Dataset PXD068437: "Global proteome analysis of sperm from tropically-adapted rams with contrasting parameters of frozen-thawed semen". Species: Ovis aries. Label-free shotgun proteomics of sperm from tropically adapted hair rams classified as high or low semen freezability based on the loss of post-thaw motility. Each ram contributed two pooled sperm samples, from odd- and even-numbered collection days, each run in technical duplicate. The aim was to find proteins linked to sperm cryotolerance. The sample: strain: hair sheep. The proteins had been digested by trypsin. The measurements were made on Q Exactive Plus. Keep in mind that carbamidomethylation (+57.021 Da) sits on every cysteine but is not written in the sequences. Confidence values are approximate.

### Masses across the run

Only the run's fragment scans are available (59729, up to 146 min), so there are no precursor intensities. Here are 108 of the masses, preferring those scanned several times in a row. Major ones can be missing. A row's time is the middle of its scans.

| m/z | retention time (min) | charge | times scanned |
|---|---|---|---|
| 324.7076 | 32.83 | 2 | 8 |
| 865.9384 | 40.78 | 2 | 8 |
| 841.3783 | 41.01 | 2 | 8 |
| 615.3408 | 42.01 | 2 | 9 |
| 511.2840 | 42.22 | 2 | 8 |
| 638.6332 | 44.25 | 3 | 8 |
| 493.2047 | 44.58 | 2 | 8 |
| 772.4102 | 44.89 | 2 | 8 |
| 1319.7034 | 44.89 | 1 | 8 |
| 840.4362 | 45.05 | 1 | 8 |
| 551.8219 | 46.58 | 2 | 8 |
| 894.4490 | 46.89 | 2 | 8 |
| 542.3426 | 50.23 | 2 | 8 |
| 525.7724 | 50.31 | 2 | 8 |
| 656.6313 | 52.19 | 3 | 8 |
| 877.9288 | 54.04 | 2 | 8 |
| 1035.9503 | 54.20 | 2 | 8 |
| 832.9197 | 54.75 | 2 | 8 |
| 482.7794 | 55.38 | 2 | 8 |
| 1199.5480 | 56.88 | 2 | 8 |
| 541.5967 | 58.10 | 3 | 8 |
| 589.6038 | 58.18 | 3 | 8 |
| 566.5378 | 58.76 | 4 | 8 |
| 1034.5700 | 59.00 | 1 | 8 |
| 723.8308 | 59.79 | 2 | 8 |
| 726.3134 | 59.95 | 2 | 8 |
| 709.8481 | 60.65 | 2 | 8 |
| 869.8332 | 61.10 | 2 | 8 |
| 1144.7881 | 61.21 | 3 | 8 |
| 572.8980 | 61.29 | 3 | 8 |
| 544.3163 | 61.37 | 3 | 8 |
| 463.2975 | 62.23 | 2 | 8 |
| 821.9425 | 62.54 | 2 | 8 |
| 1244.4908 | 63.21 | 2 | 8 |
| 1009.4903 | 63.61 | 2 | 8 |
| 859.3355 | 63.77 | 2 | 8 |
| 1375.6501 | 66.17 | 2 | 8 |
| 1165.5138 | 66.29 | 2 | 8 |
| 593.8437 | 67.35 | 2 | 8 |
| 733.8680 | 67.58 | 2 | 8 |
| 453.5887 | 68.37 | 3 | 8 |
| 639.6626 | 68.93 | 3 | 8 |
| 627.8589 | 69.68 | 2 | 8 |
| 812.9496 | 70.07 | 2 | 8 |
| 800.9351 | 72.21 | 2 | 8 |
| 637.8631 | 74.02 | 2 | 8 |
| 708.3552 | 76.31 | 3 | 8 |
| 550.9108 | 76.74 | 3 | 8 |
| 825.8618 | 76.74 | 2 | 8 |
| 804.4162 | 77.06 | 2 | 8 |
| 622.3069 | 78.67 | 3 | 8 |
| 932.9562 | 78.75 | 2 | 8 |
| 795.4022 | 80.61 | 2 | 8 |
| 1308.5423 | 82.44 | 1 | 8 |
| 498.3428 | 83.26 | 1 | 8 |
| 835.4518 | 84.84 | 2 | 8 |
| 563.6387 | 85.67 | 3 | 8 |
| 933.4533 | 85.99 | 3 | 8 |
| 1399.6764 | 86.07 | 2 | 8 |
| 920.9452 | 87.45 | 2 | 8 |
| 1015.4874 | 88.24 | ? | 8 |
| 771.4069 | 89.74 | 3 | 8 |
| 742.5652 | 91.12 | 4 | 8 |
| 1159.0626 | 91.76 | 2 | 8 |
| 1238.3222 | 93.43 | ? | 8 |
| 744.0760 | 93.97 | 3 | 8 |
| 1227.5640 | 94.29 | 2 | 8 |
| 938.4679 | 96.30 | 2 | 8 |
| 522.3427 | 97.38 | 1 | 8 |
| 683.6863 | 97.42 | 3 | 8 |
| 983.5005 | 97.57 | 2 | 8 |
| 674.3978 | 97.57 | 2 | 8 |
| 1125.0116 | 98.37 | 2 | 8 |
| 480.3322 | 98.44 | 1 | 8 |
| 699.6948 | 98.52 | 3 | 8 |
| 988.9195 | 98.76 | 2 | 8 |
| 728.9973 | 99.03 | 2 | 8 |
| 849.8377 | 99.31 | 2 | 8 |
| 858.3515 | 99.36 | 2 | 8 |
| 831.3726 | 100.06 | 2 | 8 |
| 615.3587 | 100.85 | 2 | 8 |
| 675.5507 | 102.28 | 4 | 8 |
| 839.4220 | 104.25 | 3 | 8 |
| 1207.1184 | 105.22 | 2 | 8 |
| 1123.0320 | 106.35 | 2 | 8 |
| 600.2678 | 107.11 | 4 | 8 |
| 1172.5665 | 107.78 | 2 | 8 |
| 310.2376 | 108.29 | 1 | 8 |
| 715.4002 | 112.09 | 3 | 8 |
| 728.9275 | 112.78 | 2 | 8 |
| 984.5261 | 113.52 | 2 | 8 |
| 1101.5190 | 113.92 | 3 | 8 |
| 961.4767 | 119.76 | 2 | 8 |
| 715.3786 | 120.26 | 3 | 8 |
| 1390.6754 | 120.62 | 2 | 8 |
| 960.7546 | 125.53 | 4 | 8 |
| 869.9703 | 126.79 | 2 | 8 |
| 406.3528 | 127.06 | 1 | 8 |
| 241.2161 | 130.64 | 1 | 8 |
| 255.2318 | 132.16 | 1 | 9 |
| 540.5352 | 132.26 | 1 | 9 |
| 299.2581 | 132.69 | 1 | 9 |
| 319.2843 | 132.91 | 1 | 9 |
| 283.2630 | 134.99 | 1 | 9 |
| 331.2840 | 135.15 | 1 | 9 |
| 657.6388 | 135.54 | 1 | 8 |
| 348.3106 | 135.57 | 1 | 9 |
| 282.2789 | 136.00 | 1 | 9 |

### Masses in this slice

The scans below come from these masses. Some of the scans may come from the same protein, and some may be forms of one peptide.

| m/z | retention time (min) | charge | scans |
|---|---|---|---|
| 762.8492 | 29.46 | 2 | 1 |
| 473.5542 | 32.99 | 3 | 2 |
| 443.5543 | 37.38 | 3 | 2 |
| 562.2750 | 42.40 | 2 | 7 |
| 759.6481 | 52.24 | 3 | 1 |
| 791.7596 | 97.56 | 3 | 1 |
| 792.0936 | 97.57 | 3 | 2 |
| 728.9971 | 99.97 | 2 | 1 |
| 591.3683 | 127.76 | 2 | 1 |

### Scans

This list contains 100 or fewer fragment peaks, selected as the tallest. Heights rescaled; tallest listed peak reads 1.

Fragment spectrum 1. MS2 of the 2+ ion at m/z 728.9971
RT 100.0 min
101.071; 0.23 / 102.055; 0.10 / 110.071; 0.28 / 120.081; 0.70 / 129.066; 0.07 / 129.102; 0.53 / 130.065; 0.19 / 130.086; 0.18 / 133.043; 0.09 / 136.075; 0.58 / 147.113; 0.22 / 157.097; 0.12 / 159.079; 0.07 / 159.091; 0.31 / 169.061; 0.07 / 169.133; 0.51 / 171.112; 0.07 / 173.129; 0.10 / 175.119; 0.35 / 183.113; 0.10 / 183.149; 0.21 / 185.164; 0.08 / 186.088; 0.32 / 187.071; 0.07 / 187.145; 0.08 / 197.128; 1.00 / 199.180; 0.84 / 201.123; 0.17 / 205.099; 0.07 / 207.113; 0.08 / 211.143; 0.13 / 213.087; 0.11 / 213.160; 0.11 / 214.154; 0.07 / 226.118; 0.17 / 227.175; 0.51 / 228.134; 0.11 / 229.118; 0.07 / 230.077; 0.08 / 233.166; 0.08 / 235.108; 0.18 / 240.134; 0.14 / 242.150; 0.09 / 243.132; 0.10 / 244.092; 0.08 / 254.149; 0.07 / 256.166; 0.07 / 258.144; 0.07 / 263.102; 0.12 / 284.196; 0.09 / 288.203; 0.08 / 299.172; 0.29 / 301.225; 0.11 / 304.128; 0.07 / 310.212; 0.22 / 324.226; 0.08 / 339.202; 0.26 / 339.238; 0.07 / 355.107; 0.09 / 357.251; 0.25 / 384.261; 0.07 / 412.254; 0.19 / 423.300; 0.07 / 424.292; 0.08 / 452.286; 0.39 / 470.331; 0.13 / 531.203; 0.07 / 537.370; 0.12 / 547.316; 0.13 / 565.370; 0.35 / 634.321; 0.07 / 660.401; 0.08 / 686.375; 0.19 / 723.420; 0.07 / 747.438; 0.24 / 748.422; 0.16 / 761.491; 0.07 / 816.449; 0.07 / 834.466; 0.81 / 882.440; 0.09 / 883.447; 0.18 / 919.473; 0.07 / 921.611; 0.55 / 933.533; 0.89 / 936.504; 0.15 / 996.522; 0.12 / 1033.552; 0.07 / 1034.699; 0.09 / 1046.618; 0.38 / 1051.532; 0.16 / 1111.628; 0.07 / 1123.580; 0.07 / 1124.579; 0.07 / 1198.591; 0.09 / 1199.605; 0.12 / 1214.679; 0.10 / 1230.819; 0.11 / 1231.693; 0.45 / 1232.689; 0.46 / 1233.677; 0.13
Ranking: {"ILPVIPQLIIPIK": 0.99}
What each peak is:
mz,ion
101.071,imm(Q)
129.102,y1-H2O
130.086,y1-NH3
147.113,y1
199.180,a2
227.175,b2
324.226,b3
339.238,y3-H2O
357.251,y3
423.300,b4
470.331,y4
761.491,b7
921.611,y8
1034.699,y9
1230.819,y11
Likely also present: LIGQIVSSITASLR (2+, m/z 729.44): y1 175.119, b3 284.196, y2 288.203, b4 412.254, y5 547.316, y6 660.401, y7 747.438, y8 834.466, y9 933.533, y10 1046.618, y12 1231.693

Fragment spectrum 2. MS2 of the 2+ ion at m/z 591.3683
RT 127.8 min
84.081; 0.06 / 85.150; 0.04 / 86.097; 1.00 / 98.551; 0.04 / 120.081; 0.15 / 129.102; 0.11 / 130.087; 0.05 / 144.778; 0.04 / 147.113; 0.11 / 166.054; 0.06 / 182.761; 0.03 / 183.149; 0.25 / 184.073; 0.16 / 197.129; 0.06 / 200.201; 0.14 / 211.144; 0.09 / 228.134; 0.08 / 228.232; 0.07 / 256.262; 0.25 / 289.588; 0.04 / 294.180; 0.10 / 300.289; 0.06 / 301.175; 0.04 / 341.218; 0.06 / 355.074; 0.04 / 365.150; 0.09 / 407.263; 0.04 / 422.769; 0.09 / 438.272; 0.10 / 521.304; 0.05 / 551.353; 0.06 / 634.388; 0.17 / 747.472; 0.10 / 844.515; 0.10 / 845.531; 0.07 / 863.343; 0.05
Ranking: {"(-17.03)-QILPILNIFK": 0.99}
What each peak is:
mz,ion
84.081,imm(K-NH3)
86.097,imm(L/I)
120.081,imm(F)
129.102,y1-H2O
130.087,y1-NH3
147.113,y1
183.149,int. LP-CO
197.129,a2
211.144,int. LP
228.134,int. LN
294.180,y2
341.218,int. ILN
407.263,y3
422.769,y7^2
438.272,int. PILN
521.304,y4
551.353,int. PILNI
634.388,y5
747.472,y6
844.515,y7

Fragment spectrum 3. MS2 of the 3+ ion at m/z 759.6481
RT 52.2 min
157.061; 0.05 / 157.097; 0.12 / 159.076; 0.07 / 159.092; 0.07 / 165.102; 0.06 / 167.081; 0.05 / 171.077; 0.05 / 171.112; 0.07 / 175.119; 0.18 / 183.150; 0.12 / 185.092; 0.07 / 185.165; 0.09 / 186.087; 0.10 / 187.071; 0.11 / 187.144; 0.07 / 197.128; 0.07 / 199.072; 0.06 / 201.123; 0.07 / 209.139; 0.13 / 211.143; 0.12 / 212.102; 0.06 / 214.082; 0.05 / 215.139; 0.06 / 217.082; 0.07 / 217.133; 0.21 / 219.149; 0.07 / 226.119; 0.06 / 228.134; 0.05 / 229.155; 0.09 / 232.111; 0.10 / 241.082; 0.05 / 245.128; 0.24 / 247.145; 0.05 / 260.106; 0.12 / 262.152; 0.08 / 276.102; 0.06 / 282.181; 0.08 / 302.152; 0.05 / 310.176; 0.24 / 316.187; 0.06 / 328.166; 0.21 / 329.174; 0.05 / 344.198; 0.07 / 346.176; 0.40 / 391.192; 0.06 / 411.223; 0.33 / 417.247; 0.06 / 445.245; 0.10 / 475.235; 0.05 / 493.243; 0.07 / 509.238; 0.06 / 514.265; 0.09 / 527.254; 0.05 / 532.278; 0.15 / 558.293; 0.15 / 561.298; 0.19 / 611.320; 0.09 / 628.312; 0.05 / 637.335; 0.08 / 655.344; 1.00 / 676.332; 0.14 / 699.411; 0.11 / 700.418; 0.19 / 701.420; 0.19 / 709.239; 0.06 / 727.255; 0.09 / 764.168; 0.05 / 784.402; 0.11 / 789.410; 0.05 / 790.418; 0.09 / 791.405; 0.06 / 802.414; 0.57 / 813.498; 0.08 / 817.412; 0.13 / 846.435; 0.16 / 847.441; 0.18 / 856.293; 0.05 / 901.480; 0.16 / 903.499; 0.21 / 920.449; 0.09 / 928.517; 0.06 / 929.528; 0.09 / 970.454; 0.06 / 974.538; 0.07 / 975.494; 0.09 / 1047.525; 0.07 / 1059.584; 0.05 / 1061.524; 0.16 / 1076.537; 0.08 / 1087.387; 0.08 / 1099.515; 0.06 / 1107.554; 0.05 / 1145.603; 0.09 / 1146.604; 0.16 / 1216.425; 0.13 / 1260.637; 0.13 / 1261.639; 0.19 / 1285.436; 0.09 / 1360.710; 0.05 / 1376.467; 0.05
Ranking: no confident match

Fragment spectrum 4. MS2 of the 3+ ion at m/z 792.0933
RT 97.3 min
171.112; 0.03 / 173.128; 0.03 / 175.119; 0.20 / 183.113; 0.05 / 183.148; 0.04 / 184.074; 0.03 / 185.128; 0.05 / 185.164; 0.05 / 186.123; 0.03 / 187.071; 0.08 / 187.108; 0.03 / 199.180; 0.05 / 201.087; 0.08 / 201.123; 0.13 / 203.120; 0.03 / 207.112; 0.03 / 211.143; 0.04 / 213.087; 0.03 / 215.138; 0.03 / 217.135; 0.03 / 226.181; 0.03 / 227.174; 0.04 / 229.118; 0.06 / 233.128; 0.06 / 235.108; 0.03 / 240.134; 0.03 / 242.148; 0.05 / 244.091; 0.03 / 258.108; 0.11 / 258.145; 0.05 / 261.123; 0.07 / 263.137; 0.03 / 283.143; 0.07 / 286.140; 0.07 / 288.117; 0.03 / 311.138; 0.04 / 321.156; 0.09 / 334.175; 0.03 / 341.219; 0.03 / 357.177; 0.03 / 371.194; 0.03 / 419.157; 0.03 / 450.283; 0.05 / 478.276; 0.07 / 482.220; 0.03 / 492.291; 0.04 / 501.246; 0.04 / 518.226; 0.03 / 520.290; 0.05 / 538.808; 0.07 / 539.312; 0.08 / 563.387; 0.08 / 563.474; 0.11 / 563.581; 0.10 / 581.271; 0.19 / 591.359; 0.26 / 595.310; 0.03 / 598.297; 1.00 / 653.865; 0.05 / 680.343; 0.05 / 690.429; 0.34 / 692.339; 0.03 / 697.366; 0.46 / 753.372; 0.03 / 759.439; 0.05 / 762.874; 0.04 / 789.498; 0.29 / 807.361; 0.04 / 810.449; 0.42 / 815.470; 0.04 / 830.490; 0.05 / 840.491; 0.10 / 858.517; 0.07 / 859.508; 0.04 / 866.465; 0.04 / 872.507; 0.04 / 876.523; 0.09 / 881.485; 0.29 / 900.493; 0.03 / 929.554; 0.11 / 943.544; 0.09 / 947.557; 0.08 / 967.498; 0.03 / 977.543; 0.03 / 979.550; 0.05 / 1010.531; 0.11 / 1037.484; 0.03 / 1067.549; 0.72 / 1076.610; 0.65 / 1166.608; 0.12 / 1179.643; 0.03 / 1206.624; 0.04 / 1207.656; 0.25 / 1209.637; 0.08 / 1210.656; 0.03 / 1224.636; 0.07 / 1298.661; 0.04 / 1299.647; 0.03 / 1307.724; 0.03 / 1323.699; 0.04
Ranking: {"VLQHLVVSAEMVGEALVPYYR isolated at M+1": 0.99}
What each peak is:
mz,ion
175.119,y1
185.128,int. AL
185.164,a2
187.071,int. GE
187.108,int. VS
201.087,int. AE
233.128,int. PY-CO
240.134,int. VSA-H2O
242.148,int. LQ
258.108,int. GEA
258.145,int. VSA
261.123,int. PY
286.140,int. VGE
288.117,int. SAE
321.156,y2-NH3
341.219,b3
357.177,int. VGEA
371.194,int. GEAL
419.157,int. SAEM
450.283,a4
478.276,b4
492.291,int. LQHL
501.246,y3
538.808,b10^2
539.312,b10^2 iso1
581.271,y4-NH3
591.359,b5
598.297,y4
653.865,b12^2
680.343,y5-NH3
690.429,b6
697.366,y5
789.498,b7
810.449,y6
858.517,b8-H2O
859.508,b8-NH3
876.523,b8
881.485,y7
929.554,b9-H2O
947.557,b9
1010.531,y8
1067.549,y9
1076.610,b10
1166.608,y10
1207.656,b11

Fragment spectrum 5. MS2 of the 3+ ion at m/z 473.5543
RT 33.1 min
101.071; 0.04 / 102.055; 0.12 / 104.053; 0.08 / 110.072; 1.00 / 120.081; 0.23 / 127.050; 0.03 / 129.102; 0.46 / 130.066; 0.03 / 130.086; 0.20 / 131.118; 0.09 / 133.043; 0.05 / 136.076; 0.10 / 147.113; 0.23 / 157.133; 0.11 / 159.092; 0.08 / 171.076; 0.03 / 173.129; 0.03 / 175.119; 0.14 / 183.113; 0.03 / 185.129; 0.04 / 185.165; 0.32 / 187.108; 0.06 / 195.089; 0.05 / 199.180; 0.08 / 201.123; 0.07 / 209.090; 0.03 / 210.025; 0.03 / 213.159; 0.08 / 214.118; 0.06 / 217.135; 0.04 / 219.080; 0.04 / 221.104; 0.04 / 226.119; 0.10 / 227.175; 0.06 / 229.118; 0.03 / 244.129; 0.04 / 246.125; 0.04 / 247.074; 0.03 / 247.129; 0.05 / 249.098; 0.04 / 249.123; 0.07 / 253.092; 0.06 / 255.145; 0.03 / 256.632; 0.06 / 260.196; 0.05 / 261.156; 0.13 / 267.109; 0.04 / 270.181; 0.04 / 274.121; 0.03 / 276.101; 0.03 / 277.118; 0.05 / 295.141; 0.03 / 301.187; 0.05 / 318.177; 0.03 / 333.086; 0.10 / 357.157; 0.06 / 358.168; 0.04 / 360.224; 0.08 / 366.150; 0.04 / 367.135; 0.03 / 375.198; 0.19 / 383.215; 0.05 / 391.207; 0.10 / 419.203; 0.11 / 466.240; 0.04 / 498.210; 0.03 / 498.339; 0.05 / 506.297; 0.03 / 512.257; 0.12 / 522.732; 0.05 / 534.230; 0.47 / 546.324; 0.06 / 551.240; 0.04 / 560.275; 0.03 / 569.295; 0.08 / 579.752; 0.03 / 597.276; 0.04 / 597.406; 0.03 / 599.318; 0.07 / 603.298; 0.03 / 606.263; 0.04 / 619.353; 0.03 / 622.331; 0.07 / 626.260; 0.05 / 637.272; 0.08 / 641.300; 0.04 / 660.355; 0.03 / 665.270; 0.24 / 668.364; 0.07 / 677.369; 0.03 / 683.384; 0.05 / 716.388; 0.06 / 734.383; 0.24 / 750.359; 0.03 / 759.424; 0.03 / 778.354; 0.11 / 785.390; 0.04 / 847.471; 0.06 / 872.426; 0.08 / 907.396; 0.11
Ranking: {"(-17.03)-QGIHDMLEHGGNK": 0.99}
What each peak is:
mz,ion
101.071,imm(Q)
102.055,imm(E)
104.053,imm(M)
110.072,imm(H)
129.102,y1-H2O
130.086,y1-NH3
147.113,y1
244.129,y2-NH3
256.632,y5^2
261.156,y2
318.177,y3
358.168,y4-NH3
366.150,int. HGGN
375.198,y4
391.207,a4
419.203,b4
512.257,y5
522.732,b9^2
534.230,b5
551.240,b10^2
579.752,b11^2
637.272,a6
641.300,y6
665.270,b6
750.359,a7
778.354,b7
907.396,b8

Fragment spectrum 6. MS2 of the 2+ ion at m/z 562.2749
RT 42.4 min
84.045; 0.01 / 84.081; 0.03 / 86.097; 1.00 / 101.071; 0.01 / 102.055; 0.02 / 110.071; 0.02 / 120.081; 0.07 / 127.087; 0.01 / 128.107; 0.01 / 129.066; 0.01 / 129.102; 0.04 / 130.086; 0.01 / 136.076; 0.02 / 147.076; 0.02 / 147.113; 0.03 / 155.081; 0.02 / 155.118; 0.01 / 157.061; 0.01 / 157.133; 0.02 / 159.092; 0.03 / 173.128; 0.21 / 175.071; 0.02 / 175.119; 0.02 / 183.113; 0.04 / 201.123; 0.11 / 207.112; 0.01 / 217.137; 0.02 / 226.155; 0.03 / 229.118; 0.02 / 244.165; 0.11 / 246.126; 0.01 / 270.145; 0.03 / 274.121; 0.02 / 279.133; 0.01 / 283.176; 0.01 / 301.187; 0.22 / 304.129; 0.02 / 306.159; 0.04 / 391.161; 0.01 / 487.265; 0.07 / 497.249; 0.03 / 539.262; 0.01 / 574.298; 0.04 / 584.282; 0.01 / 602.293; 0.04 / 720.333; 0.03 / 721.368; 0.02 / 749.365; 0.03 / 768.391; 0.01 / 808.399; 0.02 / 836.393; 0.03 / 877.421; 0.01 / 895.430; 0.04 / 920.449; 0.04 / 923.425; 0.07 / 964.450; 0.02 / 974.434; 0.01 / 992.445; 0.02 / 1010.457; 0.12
Ranking: no peptide assigned

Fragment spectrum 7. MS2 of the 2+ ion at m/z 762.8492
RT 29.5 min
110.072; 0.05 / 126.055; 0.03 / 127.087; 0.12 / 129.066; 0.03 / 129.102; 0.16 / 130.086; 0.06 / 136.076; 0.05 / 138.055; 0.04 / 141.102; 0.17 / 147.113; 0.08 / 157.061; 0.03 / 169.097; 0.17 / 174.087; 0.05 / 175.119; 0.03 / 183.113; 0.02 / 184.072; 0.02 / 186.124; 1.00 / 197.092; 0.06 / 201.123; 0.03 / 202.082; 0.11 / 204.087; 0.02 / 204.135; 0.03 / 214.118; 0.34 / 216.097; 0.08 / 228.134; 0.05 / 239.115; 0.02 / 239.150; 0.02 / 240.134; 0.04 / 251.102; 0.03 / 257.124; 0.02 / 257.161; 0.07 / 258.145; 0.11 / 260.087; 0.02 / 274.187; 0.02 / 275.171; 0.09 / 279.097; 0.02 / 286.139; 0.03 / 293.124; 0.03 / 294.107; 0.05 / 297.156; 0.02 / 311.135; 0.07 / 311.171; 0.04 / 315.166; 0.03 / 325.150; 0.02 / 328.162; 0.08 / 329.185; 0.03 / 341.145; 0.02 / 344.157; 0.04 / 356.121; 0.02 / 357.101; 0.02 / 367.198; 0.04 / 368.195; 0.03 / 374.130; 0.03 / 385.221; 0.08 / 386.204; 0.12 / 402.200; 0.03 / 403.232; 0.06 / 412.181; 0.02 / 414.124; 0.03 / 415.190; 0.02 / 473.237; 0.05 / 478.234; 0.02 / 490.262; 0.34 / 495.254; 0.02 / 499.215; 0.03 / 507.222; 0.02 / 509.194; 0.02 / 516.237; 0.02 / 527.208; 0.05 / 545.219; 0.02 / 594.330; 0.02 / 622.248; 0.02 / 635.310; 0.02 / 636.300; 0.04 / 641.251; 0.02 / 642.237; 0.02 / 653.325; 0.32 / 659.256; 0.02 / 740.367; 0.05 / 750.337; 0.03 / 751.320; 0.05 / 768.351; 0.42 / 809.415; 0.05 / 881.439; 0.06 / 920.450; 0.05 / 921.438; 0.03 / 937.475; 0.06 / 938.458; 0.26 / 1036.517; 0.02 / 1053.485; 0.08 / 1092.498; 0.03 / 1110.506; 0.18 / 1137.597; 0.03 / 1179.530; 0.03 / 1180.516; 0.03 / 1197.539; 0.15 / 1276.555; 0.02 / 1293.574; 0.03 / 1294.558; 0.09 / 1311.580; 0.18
Ranking: {"NVNSGDGIDYSQQK": 0.99}
What each peak is:
mz,ion
129.102,y1-H2O
130.086,y1-NH3
136.076,imm(Y)
147.113,y1
174.087,int. NS-CO
184.072,int. NS-H2O
186.124,a2
197.092,b2-NH3
202.082,int. NS
214.118,b2
216.097,int. SQ
251.102,int. YS
257.124,int. QQ
257.161,y2-H2O
258.145,y2-NH3
260.087,int. SGD
275.171,y2
279.097,int. DY
286.139,int. DGI
311.135,b3-NH3
328.162,b3
344.157,int. SQQ
374.130,int. NSGD
385.221,y3-H2O
386.204,y3-NH3
403.232,y3
415.190,b4
473.237,y4-NH3
490.262,y4
507.222,int. YSQQ
635.310,y5-H2O
636.300,y5-NH3
653.325,y5
750.337,y6-H2O
751.320,y6-NH3
768.351,y6
881.439,y7
920.450,y8-H2O
921.438,y8-NH3
938.458,y8
1053.485,y9
1092.498,y10-H2O
1110.506,y10
1179.530,y11-H2O
1180.516,y11-NH3
1197.539,y11
1293.574,y12-H2O
1294.558,y12-NH3
1311.580,y12

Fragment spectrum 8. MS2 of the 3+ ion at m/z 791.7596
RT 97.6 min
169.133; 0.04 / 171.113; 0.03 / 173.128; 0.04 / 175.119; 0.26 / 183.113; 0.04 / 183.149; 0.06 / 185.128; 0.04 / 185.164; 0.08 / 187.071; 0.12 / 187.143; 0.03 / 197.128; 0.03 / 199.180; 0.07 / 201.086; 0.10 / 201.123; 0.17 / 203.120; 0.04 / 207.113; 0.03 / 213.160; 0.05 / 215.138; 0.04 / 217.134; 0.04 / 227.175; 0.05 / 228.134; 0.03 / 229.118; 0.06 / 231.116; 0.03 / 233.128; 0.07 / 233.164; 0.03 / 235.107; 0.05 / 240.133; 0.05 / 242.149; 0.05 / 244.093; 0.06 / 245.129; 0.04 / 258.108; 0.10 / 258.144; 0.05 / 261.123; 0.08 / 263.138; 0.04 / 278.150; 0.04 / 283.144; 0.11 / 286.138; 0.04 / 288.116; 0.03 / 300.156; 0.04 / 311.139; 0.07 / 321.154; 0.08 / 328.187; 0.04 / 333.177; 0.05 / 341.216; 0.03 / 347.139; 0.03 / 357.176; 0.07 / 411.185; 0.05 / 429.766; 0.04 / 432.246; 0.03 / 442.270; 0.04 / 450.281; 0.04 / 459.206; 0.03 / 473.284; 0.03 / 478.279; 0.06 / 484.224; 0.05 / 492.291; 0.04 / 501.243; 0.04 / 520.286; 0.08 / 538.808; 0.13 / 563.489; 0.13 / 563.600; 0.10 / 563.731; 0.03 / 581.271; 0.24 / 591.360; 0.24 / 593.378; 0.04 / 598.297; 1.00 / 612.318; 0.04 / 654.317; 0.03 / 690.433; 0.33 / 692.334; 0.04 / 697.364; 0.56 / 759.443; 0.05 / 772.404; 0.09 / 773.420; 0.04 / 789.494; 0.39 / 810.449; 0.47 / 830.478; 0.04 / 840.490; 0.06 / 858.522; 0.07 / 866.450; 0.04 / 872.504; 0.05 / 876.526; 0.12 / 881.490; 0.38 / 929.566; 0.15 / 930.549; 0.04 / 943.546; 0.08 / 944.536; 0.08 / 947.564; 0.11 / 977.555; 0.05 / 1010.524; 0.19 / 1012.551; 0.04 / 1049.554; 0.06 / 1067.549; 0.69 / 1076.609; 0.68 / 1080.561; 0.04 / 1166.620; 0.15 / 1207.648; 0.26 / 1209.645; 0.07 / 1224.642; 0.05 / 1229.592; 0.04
Ranking: {"VLQHLVVSAEMVGEALVPYYR": 0.99}
What each peak is:
mz,ion
169.133,int. VP-CO
175.119,y1
185.128,int. AL
185.164,a2
187.071,int. GE
197.128,int. VP
201.086,int. AE
203.120,int. MV-CO
213.160,b2
231.116,int. MV
233.128,int. PY-CO
240.133,int. VSA-H2O
242.149,int. LQ
258.108,int. GEA
258.144,int. VSA
261.123,int. PY
286.138,int. VGE
288.116,int. SAE
321.154,y2-NH3
341.216,b3
357.176,int. VGEA
429.766,b8-H2O^2
450.281,a4
478.279,b4
484.224,y3-NH3
492.291,int. LQHL
501.243,y3
538.808,b10^2
581.271,y4-NH3
591.360,b5
598.297,y4
690.433,b6
697.364,y5
789.494,b7
810.449,y6
858.522,b8-H2O
876.526,b8
881.490,y7
929.566,b9-H2O
930.549,b9-NH3
947.564,b9
1010.524,y8
1067.549,y9
1076.609,b10
1166.620,y10
1207.648,b11

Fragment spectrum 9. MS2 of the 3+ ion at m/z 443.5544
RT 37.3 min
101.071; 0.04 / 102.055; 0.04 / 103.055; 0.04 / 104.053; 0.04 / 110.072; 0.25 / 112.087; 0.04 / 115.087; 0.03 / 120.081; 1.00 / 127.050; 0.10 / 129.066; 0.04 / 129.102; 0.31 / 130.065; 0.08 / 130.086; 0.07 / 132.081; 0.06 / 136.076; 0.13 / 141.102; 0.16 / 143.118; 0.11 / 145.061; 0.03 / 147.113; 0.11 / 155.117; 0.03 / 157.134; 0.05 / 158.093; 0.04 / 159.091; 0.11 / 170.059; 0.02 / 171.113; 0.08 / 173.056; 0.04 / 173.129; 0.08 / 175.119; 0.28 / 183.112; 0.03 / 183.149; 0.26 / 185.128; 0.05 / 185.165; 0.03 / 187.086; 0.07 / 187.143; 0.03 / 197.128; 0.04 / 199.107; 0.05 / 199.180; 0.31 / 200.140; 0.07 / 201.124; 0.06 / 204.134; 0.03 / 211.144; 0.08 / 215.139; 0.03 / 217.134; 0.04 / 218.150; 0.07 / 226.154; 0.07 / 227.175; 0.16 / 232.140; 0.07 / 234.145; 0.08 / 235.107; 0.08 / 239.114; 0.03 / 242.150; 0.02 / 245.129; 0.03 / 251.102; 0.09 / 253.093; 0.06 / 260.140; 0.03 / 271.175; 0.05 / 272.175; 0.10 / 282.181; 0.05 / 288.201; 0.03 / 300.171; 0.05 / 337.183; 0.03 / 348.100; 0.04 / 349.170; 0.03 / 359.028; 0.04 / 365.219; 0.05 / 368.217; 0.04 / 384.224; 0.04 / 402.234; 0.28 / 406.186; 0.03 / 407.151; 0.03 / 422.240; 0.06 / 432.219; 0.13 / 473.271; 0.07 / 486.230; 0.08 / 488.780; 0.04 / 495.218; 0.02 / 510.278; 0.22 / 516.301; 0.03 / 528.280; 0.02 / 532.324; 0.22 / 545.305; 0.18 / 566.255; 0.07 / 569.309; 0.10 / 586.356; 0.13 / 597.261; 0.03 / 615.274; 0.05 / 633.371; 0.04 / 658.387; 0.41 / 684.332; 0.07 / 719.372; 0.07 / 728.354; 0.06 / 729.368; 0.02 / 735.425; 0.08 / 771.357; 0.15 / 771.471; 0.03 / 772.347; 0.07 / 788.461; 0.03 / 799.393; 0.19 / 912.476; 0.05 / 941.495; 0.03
Ranking: {"GDFPIALEHDSK": 0.99}
What each peak is:
mz,ion
102.055,imm(E)
110.072,imm(H)
120.081,imm(F)
129.102,y1-H2O
130.086,y1-NH3
145.061,a2
147.113,y1
173.056,b2
234.145,y2
235.107,y4-NH3^2
282.181,int. PIA
337.183,y9^3
349.170,y3
486.230,y4
495.218,int. LEHD
597.261,y5-H2O
615.274,y5
728.354,y6
799.393,y7
912.476,y8

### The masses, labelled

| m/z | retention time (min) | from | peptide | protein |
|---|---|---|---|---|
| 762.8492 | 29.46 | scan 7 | NVNSGDGIDYSQQK | Parkin coregulated (A0A836A4R0) |
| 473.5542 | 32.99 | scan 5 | (-17.03)-QGIHDMLEHGGNK | Parkin coregulated (A0A836A4R0) |
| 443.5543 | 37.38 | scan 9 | GDFPIALEHDSK | Parkin coregulated (A0A836A4R0) |
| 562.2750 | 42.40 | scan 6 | unknown | - |
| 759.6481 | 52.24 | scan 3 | unknown | - |
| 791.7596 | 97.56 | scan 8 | VLQHLVVSAEMVGEALVPYYR | Parkin coregulated (A0A836A4R0) |
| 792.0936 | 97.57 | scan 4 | VLQHLVVSAEMVGEALVPYYR isolated at M+1 | Parkin coregulated (A0A836A4R0) |
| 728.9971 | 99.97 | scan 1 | ILPVIPQLIIPIK | Parkin coregulated (A0A836A4R0) |
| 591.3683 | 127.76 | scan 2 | (-17.03)-QILPILNIFK | Parkin coregulated (A0A836A4R0) |

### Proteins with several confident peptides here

- Scans 1, 2, 4, 5, 7, 8 and 9: 6 peptides of Parkin coregulated (JEQ12_018997, A0A836A4R0). These scans cover residues 27-38, 77-102, 119-149 and 152-165 of its 205 residues.